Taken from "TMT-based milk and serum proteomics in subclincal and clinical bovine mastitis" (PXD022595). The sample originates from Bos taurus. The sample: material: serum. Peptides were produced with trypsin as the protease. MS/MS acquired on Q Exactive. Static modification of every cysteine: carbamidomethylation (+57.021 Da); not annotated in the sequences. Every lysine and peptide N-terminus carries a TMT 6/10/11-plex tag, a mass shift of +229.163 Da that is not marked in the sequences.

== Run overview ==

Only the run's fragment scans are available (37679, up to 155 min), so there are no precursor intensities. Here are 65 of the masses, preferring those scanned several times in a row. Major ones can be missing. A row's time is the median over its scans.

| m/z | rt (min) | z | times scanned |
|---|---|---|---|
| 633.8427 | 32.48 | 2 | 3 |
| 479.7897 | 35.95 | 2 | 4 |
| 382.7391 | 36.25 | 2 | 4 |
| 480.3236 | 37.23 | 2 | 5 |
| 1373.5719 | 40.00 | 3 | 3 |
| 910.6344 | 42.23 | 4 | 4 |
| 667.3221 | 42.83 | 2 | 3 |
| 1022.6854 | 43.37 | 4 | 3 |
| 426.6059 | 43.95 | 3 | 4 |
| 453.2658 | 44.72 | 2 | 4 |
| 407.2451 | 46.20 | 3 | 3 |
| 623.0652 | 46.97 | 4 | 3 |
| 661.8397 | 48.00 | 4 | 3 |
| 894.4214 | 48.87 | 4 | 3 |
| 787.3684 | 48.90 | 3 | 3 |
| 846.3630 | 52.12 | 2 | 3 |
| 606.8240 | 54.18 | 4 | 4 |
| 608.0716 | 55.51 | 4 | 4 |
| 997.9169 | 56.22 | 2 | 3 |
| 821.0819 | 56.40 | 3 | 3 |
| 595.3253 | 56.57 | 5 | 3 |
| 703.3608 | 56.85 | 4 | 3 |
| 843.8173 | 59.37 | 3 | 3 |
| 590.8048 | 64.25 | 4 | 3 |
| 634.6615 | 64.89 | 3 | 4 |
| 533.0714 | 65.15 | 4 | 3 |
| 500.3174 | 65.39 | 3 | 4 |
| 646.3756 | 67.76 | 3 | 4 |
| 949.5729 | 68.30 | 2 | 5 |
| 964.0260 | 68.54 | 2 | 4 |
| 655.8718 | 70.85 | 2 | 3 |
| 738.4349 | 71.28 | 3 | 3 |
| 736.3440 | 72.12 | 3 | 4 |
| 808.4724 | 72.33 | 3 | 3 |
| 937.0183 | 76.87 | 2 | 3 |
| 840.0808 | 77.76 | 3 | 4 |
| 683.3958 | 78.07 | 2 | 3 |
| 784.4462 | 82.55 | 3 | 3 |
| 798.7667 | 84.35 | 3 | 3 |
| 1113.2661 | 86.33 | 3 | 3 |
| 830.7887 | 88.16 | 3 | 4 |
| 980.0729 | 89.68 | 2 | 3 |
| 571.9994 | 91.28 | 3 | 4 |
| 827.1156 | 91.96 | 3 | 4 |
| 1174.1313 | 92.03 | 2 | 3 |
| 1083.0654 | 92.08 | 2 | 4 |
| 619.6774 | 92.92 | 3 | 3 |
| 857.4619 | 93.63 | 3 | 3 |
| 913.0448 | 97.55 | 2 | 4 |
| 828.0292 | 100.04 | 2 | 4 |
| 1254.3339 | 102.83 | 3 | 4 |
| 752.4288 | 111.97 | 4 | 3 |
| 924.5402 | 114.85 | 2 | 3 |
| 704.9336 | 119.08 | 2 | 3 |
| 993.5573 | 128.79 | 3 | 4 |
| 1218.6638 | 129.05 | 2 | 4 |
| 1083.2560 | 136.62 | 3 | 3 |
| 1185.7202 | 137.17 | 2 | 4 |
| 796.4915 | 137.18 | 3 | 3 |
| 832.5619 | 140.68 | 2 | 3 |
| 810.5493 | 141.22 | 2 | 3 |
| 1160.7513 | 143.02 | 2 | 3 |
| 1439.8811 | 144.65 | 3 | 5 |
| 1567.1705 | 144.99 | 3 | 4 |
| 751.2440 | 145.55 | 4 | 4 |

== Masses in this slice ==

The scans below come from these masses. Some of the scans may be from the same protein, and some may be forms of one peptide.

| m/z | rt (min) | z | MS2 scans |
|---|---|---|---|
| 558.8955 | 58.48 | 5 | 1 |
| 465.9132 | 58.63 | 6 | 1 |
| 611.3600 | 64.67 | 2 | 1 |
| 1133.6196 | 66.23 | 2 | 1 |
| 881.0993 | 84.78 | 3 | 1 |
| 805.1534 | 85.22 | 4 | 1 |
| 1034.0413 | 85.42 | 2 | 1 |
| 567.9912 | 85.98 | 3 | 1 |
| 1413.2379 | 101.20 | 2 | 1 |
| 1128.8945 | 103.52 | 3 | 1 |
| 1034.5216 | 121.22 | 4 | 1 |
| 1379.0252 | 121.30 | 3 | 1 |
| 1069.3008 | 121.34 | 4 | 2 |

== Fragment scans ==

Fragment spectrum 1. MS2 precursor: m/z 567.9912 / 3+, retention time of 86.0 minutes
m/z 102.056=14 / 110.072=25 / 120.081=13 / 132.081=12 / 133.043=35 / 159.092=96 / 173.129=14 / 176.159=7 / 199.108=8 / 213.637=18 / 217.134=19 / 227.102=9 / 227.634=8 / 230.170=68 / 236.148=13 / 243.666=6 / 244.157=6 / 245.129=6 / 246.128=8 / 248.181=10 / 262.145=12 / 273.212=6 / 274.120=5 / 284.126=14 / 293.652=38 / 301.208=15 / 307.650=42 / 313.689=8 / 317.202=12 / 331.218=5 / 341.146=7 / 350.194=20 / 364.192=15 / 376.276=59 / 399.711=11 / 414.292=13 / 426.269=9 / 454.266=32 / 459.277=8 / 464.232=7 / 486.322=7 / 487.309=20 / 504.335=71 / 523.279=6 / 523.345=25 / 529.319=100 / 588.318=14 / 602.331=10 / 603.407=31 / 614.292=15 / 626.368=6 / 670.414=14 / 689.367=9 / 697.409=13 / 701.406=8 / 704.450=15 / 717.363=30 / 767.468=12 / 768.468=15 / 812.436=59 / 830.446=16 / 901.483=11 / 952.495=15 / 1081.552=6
Interpreted peaks:
m/z 376.276: y1
m/z 504.335: y2
m/z 603.407: y3
m/z 704.450: y4
m/z 301.208: b1
m/z 414.292: b2
m/z 529.319: b3
m/z 626.368: b4
m/z 697.409: b5
m/z 812.436: b6
m/z 486.322: y2-H2O
m/z 487.309: y2-NH3
m/z 244.157: y2-NH3^2+
m/z 1081.552: b8-H2O
m/z 273.212: a1
m/z 284.126: internal DPA
m/z 159.092: W immonium
m/z 230.170: intact tag
Best hit: ALDPADWTVQK [confident, 99%]
Probably mixed in: TQEELTPFFK (3+, m/z 566.66): b2 459.277, y2 523.345, b3 588.318, y3 670.414, b4 717.363, y4 767.468, b5 830.446

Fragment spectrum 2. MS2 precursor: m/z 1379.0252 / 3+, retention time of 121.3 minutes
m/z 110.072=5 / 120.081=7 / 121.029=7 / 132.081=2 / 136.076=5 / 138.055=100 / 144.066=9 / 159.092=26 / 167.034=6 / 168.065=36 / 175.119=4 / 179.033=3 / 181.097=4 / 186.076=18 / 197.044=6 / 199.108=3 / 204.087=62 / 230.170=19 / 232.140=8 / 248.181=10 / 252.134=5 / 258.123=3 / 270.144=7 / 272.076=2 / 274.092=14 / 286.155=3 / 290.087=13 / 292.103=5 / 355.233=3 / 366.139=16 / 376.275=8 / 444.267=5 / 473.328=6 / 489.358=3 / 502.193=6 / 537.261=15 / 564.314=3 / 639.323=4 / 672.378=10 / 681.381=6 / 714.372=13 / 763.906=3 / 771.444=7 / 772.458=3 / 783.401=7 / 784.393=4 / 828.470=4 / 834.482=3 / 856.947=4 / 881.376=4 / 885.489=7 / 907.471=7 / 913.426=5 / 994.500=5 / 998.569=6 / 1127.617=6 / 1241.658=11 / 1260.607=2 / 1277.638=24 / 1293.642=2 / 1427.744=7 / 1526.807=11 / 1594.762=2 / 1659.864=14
Interpreted peaks:
m/z 175.119: y1
m/z 681.381: y5
m/z 907.471: y7
m/z 994.500: y8
m/z 1277.638: y10
m/z 639.323: y10^2+
m/z 1659.864: y14
m/z 444.267: b2
m/z 672.378: b4
m/z 771.444: b5
m/z 828.470: b6
m/z 885.489: b7
m/z 998.569: b8
m/z 1127.617: b9
m/z 1241.658: b10
m/z 1427.744: b11
m/z 1526.807: b12
m/z 286.155: y2-NH3
m/z 1260.607: y10-NH3
m/z 252.134: internal PTA-H2O
m/z 270.144: internal PTA
m/z 502.193: internal WAED
m/z 110.072: H immonium
m/z 120.081: F immonium
m/z 159.092: W immonium
m/z 230.170: intact tag
Best hit: VDLDVGGLENWVWAEDMAFVPTAIPWSPEHQIQR [probable, 90%]

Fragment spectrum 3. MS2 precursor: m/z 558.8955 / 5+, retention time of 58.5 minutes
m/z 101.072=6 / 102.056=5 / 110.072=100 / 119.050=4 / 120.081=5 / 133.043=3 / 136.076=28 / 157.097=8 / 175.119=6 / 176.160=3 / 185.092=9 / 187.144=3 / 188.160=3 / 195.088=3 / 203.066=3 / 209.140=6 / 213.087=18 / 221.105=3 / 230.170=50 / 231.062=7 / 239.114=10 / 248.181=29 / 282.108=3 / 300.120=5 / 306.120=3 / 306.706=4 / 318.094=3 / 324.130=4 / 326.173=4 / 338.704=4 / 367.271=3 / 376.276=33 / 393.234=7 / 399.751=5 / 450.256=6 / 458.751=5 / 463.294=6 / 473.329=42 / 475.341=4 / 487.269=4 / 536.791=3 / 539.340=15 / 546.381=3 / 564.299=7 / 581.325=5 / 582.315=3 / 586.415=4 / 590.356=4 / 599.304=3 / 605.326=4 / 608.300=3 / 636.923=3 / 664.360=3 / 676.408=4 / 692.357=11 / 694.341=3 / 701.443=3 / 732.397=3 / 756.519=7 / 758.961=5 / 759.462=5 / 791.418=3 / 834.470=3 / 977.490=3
Interpreted peaks:
m/z 376.276: y1
m/z 539.340: y2
m/z 338.704: y3^2+
m/z 834.470: y5
m/z 536.791: y7^2+
m/z 605.326: y8^2+
m/z 393.234: b1
m/z 450.256: b2
m/z 564.299: b3
m/z 692.357: b4
m/z 791.418: b5
m/z 977.490: b7
m/z 608.300: b9^2+
m/z 664.360: a4
m/z 157.097: internal VG
m/z 221.105: internal HT-H2O
m/z 239.114: internal HT
m/z 306.120: internal GEH-H2O
m/z 324.130: internal GEH
m/z 101.072: Q immonium
m/z 102.056: E immonium
m/z 110.072: H immonium
m/z 136.076: Y immonium
m/z 230.170: intact tag
Best hit: YGNQVGEHTLGPVHTHSAHYK [confident, 99%]

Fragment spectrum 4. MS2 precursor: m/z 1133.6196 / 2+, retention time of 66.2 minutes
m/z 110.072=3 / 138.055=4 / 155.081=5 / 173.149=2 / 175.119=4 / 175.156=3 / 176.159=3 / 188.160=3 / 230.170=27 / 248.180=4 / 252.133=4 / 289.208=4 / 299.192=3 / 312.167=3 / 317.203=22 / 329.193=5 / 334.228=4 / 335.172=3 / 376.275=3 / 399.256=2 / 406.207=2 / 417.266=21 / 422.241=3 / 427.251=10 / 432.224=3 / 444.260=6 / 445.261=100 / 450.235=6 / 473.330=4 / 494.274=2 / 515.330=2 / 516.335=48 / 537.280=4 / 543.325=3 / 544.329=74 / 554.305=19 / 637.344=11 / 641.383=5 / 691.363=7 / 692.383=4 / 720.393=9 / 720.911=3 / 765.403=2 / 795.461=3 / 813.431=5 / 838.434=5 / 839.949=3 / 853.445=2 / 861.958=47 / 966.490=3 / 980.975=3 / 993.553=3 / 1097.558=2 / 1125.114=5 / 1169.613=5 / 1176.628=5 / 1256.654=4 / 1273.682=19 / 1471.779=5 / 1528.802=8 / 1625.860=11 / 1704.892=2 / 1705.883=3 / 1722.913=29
Interpreted peaks:
m/z 175.119: y1
m/z 329.193: y3
m/z 554.305: y5
m/z 691.363: y6
m/z 838.434: y7
m/z 966.490: y8
m/z 1176.628: y10
m/z 1273.682: y11
m/z 637.344: y11^2+
m/z 1471.779: y13
m/z 1528.802: y14
m/z 1625.860: y15
m/z 813.431: y15^2+
m/z 1722.913: y16
m/z 861.958: y16^2+
m/z 317.203: b1
m/z 445.261: b2
m/z 544.329: b3
m/z 641.383: b4
m/z 795.461: b6
m/z 993.553: b8
m/z 312.167: y3-NH3
m/z 537.280: y5-NH3
m/z 1256.654: y11-NH3
m/z 1704.892: y16-H2O
m/z 1705.883: y16-NH3
m/z 853.445: y16-NH3^2+
m/z 427.251: b2-H2O
m/z 289.208: a1
m/z 417.266: a2
m/z 516.335: a3
m/z 1125.114: precursor-NH3^2+
m/z 155.081: internal PG
m/z 252.133: internal PPG
m/z 422.241: internal QVPP
m/z 450.235: internal PPGPT
m/z 110.072: H immonium
m/z 230.170: intact tag
Best hit: SQVPPGPTPPLQFHPQGPR [confident, 99%]

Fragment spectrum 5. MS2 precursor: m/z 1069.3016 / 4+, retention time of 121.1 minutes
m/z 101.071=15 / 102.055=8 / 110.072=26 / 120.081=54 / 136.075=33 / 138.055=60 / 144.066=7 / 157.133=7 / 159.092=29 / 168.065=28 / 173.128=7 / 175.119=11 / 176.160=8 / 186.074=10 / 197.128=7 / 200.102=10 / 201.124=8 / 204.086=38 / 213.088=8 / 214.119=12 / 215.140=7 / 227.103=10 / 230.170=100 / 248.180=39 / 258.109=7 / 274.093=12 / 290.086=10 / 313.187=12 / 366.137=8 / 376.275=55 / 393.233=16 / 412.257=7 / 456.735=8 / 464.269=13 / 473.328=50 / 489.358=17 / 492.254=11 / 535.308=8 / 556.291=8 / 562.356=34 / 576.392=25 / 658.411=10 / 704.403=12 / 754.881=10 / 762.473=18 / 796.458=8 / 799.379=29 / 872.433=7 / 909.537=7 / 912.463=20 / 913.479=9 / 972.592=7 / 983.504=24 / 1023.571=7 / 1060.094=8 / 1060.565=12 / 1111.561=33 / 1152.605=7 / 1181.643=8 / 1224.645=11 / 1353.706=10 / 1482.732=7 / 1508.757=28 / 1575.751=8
Interpreted peaks:
m/z 376.275: y1
m/z 489.358: y2
m/z 576.392: y3
m/z 762.473: y4
m/z 909.537: y5
m/z 1023.571: y7
m/z 1181.643: y9
m/z 1508.757: y12
m/z 754.881: y12^2+
m/z 393.233: b1
m/z 556.291: b2
m/z 799.379: b4
m/z 912.463: b5
m/z 983.504: b6
m/z 1111.561: b7
m/z 1224.645: b8
m/z 1482.732: b10
m/z 258.109: internal EAG
m/z 313.187: internal LAQ
m/z 412.257: internal VNVV
m/z 101.071: Q immonium
m/z 102.055: E immonium
m/z 120.081: F immonium
m/z 136.075: Y immonium
m/z 159.092: W immonium
m/z 230.170: intact tag
Best hit: YYENLAQLEEQFEAGQVNVVVIPDDGTGGFWSLK [confident, 99%]

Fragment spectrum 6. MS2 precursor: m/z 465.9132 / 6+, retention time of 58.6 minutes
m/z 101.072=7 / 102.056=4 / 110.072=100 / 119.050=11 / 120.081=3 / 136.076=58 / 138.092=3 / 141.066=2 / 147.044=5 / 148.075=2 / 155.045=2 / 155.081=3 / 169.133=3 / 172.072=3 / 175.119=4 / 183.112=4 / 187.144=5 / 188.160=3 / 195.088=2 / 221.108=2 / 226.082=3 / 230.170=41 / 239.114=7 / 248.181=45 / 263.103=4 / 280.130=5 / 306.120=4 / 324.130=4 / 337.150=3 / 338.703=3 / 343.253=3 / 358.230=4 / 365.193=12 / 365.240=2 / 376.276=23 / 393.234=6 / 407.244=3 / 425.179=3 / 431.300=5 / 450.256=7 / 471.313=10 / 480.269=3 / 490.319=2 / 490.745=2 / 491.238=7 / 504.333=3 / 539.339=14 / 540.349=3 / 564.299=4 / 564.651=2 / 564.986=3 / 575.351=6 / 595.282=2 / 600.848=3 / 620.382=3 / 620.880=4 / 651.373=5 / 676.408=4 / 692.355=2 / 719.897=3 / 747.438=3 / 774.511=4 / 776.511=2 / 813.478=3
The same neutral mass as scan 3, in a different charge state and at about the same time. The peaks in common include scan 3's b1, b2, b3, b4, y1, y2 and y3^2+.
Interpreted peaks:
m/z 376.276: y1
m/z 539.339: y2
m/z 338.703: y3^2+
m/z 747.438: y4
m/z 393.234: b1
m/z 450.256: b2
m/z 564.299: b3
m/z 692.355: b4
m/z 365.240: a1
m/z 155.081: internal GP
m/z 172.072: internal GN
m/z 239.114: internal HT
m/z 306.120: internal GEH-H2O
m/z 324.130: internal GEH
m/z 425.179: internal GEHT
m/z 101.072: Q immonium
m/z 102.056: E immonium
m/z 110.072: H immonium
m/z 136.076: Y immonium
m/z 230.170: intact tag
Best hit: YGNQVGEHTLGPVHTHSAHYK [probable, 90%]

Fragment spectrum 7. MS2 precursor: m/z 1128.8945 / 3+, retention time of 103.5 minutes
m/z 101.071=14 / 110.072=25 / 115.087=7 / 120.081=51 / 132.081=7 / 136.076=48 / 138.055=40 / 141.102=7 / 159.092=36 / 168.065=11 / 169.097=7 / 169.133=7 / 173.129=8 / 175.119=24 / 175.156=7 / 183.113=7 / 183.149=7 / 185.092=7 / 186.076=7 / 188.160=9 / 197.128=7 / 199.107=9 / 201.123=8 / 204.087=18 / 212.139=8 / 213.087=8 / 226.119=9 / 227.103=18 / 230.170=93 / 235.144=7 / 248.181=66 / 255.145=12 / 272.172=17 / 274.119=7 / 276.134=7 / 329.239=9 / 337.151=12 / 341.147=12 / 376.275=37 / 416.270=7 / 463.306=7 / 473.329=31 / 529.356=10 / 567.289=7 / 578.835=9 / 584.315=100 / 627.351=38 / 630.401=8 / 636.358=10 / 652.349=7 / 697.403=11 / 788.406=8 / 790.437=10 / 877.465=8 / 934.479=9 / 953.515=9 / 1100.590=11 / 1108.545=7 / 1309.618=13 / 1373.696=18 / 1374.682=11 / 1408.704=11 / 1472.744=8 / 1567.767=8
Interpreted peaks:
m/z 175.119: y1
m/z 272.172: y2
m/z 584.315: y6
m/z 697.403: y7
m/z 953.515: y9
m/z 1100.590: y10
m/z 1373.696: y12
m/z 1472.744: y13
m/z 329.239: b1
m/z 416.270: b2
m/z 529.356: b3
m/z 630.401: b4
m/z 790.437: b5
m/z 877.465: b6
m/z 934.479: b7
m/z 1108.545: b9
m/z 1309.618: b11
m/z 1408.704: b12
m/z 255.145: y2-NH3
m/z 567.289: y6-NH3
m/z 141.102: internal AP-CO
m/z 169.097: internal AP
m/z 173.129: internal SI-CO
m/z 183.113: internal SI-H2O
m/z 201.123: internal SI
m/z 274.119: internal SW
m/z 276.134: internal FQ
m/z 101.071: Q immonium
m/z 120.081: F immonium
m/z 136.076: Y immonium
m/z 159.092: W immonium
m/z 230.170: intact tag
Best hit: VSITCSGSSSNVGLGNYVSWFQQIPGSAPR [probable, 90%]

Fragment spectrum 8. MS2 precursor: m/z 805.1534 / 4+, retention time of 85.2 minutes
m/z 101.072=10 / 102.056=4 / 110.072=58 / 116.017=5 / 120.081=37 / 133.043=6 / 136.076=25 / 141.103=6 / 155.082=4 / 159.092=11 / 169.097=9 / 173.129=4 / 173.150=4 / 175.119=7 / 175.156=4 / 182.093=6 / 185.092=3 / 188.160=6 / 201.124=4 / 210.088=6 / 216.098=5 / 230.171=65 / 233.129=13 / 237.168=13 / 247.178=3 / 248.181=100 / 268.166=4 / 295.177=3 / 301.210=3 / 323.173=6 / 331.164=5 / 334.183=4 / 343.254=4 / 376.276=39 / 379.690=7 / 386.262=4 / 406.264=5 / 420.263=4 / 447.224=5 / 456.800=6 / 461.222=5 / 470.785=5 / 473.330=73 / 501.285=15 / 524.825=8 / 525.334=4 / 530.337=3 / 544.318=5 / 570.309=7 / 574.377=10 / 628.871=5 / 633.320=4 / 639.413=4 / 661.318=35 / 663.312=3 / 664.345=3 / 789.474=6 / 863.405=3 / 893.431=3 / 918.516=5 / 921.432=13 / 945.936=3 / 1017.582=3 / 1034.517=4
Interpreted peaks:
m/z 376.276: y1
m/z 473.330: y2
m/z 237.168: y2^2+
m/z 574.377: y3
m/z 789.474: y5
m/z 918.516: y6
m/z 1017.582: y7
m/z 386.262: b2
m/z 501.285: b3
m/z 661.318: b4
m/z 921.432: b6
m/z 1034.517: b7
m/z 633.320: a4
m/z 216.098: internal SQ
m/z 101.072: Q immonium
m/z 102.056: E immonium
m/z 110.072: H immonium
m/z 120.081: F immonium
m/z 133.043: C(cam) immonium
m/z 136.076: Y immonium
m/z 159.092: W immonium
m/z 230.171: intact tag
Best hit: GVDCPYLATYM(ox)DWHFVVESQTPK [probable, 95%]

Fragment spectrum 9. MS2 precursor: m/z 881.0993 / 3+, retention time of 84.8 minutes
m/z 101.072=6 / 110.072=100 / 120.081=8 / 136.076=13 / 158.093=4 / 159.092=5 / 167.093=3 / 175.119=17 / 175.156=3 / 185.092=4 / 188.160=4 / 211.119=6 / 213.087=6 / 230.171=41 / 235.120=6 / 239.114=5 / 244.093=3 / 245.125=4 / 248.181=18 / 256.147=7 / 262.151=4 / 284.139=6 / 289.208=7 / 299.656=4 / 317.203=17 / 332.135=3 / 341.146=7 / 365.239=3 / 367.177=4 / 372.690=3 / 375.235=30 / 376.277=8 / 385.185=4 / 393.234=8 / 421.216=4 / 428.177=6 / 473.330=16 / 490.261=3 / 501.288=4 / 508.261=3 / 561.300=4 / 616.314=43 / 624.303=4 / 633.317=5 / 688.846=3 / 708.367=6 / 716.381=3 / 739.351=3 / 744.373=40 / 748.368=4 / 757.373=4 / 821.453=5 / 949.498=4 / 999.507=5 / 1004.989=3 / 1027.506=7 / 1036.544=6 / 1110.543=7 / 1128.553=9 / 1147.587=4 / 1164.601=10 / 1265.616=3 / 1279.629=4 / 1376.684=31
Interpreted peaks:
m/z 175.119: y1
m/z 262.151: y2
m/z 375.235: y3
m/z 490.261: y4
m/z 561.300: y5
m/z 708.367: y6
m/z 821.453: y7
m/z 1036.544: y9
m/z 1164.601: y10
m/z 1279.629: y11
m/z 1376.684: y12
m/z 688.846: y12^2+
m/z 757.373: y13^2+
m/z 317.203: b1
m/z 501.288: b3
m/z 616.314: b4
m/z 744.373: b5
m/z 1027.506: b7
m/z 1128.553: b8
m/z 1265.616: b9
m/z 739.351: b11^2+
m/z 158.093: y1-NH3
m/z 245.125: y2-NH3
m/z 748.368: y13-H2O^2+
m/z 1004.989: y17-NH3^2+
m/z 1110.543: b8-H2O
m/z 624.303: b9-H2O^2+
m/z 289.208: a1
m/z 716.381: a5
m/z 999.507: a7
m/z 185.092: internal PS
m/z 211.119: internal TH-CO
m/z 213.087: internal PD
m/z 235.120: internal HP
m/z 239.114: internal TH
m/z 244.093: internal DQ
m/z 256.147: internal PW-CO
m/z 284.139: internal PW
m/z 341.146: internal DQP
m/z 367.177: internal PWT-H2O
m/z 385.185: internal PWT
m/z 428.177: internal PSDQ
m/z 101.072: Q immonium
m/z 110.072: H immonium
m/z 120.081: F immonium
m/z 159.092: W immonium
m/z 230.171: intact tag
Best hit: SPSDQPWTHPDQSQLFADLSR [confident, 99%]

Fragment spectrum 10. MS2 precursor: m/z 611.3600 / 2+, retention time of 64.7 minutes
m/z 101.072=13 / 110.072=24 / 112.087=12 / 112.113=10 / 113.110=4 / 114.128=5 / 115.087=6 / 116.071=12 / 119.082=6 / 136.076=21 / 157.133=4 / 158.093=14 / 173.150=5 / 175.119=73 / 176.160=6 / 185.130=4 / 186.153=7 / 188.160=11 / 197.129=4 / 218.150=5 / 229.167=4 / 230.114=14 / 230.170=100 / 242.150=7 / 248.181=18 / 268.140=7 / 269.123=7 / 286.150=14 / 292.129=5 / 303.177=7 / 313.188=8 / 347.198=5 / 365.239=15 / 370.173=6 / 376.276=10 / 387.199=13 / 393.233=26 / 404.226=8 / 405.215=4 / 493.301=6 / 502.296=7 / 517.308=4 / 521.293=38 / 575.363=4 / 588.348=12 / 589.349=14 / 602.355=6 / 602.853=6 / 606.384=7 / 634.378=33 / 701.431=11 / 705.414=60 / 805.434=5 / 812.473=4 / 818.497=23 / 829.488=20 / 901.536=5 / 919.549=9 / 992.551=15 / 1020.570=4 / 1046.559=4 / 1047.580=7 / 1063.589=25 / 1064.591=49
Interpreted peaks:
m/z 175.119: y1
m/z 303.177: y2
m/z 404.226: y3
m/z 517.308: y4
m/z 588.348: y5
m/z 701.431: y6
m/z 829.488: y7
m/z 393.233: b1
m/z 521.293: b2
m/z 634.378: b3
m/z 705.414: b4
m/z 818.497: b5
m/z 919.549: b6
m/z 158.093: y1-NH3
m/z 286.150: y2-NH3
m/z 387.199: y3-NH3
m/z 901.536: b6-H2O
m/z 365.239: a1
m/z 493.301: a2
m/z 606.384: a3
m/z 602.355: precursor-H2O^2+
m/z 602.853: precursor-NH3^2+
m/z 157.133: internal LA-CO
m/z 185.130: internal LA
m/z 230.114: internal TQ
m/z 242.150: internal QL
m/z 313.188: internal QLA
m/z 101.072: Q immonium
m/z 112.087: R-NH3 immonium
m/z 136.076: Y immonium
m/z 230.170: intact tag
Best hit: YQLAITQR [confident, 99%]

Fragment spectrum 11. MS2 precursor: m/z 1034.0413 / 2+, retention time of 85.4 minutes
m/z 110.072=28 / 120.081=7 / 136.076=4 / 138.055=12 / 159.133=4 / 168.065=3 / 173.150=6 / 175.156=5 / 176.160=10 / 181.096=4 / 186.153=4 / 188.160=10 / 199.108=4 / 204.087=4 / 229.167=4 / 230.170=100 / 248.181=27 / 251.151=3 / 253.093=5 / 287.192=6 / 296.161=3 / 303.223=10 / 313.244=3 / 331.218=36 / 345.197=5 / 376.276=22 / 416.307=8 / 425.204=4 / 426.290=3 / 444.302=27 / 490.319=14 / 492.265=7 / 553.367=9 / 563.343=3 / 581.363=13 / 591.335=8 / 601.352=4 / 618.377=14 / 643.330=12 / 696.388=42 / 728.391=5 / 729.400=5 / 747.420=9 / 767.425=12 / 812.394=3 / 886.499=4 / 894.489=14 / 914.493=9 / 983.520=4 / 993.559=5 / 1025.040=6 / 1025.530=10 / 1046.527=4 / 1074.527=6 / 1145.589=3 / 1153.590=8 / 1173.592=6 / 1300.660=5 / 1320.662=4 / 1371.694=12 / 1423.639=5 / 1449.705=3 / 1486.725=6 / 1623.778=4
Interpreted peaks:
m/z 376.276: y1
m/z 490.319: y2
m/z 618.377: y3
m/z 747.420: y4
m/z 894.489: y5
m/z 993.559: y6
m/z 1153.590: y7
m/z 1300.660: y8
m/z 1371.694: y9
m/z 1486.725: y10
m/z 1623.778: y11
m/z 812.394: y11^2+
m/z 331.218: b1
m/z 444.302: b2
m/z 581.363: b3
m/z 696.388: b4
m/z 767.425: b5
m/z 914.493: b6
m/z 1074.527: b7
m/z 1173.592: b8
m/z 1320.662: b9
m/z 1449.705: b10
m/z 601.352: y3-NH3
m/z 426.290: b2-H2O
m/z 303.223: a1
m/z 416.307: a2
m/z 553.367: a3
m/z 886.499: a6
m/z 1046.527: a7
m/z 1025.040: precursor-H2O^2+
m/z 1025.530: precursor-NH3^2+
m/z 251.151: internal LH
m/z 253.093: internal HD
m/z 110.072: H immonium
m/z 120.081: F immonium
m/z 230.170: intact tag
Best hit: TLHDAFCVFEQNK [confident, 99%]

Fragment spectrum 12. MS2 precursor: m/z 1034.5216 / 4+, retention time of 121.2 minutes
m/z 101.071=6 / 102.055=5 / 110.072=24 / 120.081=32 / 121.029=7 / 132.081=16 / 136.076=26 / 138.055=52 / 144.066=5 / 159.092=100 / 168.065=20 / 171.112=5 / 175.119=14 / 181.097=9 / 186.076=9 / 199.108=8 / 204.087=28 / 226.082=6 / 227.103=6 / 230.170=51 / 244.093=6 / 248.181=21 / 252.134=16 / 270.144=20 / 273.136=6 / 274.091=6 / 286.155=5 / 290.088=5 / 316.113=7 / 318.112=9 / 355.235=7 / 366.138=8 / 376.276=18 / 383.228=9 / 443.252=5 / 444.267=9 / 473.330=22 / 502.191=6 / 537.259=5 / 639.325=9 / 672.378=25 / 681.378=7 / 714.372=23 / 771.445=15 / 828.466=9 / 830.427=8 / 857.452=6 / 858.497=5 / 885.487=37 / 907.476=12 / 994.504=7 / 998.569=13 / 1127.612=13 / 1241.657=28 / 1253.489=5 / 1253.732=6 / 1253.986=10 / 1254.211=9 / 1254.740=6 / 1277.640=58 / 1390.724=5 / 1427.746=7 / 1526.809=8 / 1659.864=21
The same neutral mass as scan 2, in a different charge state and at about the same time. Recurring here: scan 2's b12, y1, y5, y7, y8, y10, y10^2+ and y14.
Interpreted peaks:
m/z 175.119: y1
m/z 681.378: y5
m/z 907.476: y7
m/z 994.504: y8
m/z 1277.640: y10
m/z 639.325: y10^2+
m/z 1390.724: y11
m/z 1659.864: y14
m/z 830.427: y14^2+
m/z 444.267: b2
m/z 672.378: b4
m/z 771.445: b5
m/z 828.466: b6
m/z 885.487: b7
m/z 998.569: b8
m/z 1127.612: b9
m/z 1241.657: b10
m/z 1427.746: b11
m/z 1526.809: b12
m/z 286.155: y2-NH3
m/z 171.112: internal GL
m/z 181.097: internal PT-H2O
m/z 199.108: internal PT
m/z 226.082: internal EN-H2O
m/z 227.103: internal PE
m/z 244.093: internal EN
m/z 252.134: internal PTA-H2O
m/z 270.144: internal PTA
m/z 316.113: internal AED
m/z 318.112: internal DMA
m/z 383.228: internal PTAI
m/z 502.191: internal WAED
m/z 101.071: Q immonium
m/z 102.055: E immonium
m/z 110.072: H immonium
m/z 120.081: F immonium
m/z 159.092: W immonium
m/z 230.170: intact tag
Best hit: VDLDVGGLENWVWAEDMAFVPTAIPWSPEHQIQR [confident, 99%]

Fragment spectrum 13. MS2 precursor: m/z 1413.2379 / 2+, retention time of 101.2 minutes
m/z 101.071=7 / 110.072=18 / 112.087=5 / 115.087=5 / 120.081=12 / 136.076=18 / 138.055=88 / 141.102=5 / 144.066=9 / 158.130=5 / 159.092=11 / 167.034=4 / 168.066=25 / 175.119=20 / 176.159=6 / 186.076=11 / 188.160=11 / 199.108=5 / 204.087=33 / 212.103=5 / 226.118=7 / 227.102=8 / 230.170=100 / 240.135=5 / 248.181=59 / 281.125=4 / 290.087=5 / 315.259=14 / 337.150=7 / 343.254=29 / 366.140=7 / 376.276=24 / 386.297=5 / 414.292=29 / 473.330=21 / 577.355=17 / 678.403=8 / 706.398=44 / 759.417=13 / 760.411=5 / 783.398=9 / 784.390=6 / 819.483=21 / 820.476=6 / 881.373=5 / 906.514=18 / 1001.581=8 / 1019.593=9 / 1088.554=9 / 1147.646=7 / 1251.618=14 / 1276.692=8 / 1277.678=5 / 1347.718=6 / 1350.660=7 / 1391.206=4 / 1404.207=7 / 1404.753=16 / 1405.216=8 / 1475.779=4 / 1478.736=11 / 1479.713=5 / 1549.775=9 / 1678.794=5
Interpreted peaks:
m/z 175.119: y1
m/z 759.417: y7
m/z 1088.554: y11
m/z 1251.618: y12
m/z 1350.660: y13
m/z 1478.736: y15
m/z 1549.775: y16
m/z 1678.794: y17
m/z 343.254: b1
m/z 414.292: b2
m/z 577.355: b3
m/z 706.398: b4
m/z 819.483: b5
m/z 906.514: b6
m/z 1019.593: b7
m/z 1147.646: b8
m/z 1276.692: b9
m/z 1347.718: b10
m/z 1404.753: b11
m/z 1475.779: b12
m/z 1001.581: b7-H2O
m/z 315.259: a1
m/z 386.297: a2
m/z 678.403: a4
m/z 1404.207: precursor-H2O^2+
m/z 240.135: internal PAA
m/z 101.071: Q immonium
m/z 112.087: R-NH3 immonium
m/z 136.076: Y immonium
m/z 230.170: intact tag
Best hit: LAYEISLQEAGAVYGGNTPAAMLTR [confident, 99%]

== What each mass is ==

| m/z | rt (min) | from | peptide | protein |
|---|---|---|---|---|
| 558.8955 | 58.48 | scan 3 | YGNQVGEHTLGPVHTHSAHYK | Primary amine oxidase, liver isozyme (Q29437) |
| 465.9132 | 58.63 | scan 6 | YGNQVGEHTLGPVHTHSAHYK | Primary amine oxidase, liver isozyme (Q29437) |
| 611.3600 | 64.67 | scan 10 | YQLAITQR | Primary amine oxidase, liver isozyme (Q29437) |
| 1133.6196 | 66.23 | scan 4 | SQVPPGPTPPLQFHPQGPR | Primary amine oxidase, liver isozyme (Q29437) |
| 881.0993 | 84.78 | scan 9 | SPSDQPWTHPDQSQLFADLSR | Primary amine oxidase, liver isozyme (Q29437) |
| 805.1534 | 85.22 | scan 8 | GVDCPYLATYM(ox)DWHFVVESQTPK | Primary amine oxidase, liver isozyme (Q29437) |
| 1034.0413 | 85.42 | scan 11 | TLHDAFCVFEQNK | Primary amine oxidase, liver isozyme (Q29437) (or a close relative) |
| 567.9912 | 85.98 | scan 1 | ALDPADWTVQK | Primary amine oxidase, liver isozyme (Q29437) |
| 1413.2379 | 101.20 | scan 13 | LAYEISLQEAGAVYGGNTPAAMLTR | Primary amine oxidase, liver isozyme (Q29437) |
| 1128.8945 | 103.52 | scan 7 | VSITCSGSSSNVGLGNYVSWFQQIPGSAPR | Ig-like domain-containing protein (G5E604) |
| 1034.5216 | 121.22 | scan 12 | VDLDVGGLENWVWAEDMAFVPTAIPWSPEHQIQR | Primary amine oxidase, liver isozyme (Q29437) |
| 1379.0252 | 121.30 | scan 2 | VDLDVGGLENWVWAEDMAFVPTAIPWSPEHQIQR | Primary amine oxidase, liver isozyme (Q29437) |
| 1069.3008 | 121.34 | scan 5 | YYENLAQLEEQFEAGQVNVVVIPDDGTGGFWSLK | Primary amine oxidase, liver isozyme (Q29437) |

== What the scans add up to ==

- Scans 1, 2, 3, 4, 5, 6, 8, 9, 10, 11, 12 and 13: 10 peptides of Primary amine oxidase, liver isozyme (Q29437). These scans cover residues 44-64, 252-262, 269-321, 358-382, 400-435, 506-560 and 629-636 of its 762 residues. 1 of the peptides could also come from a close relative.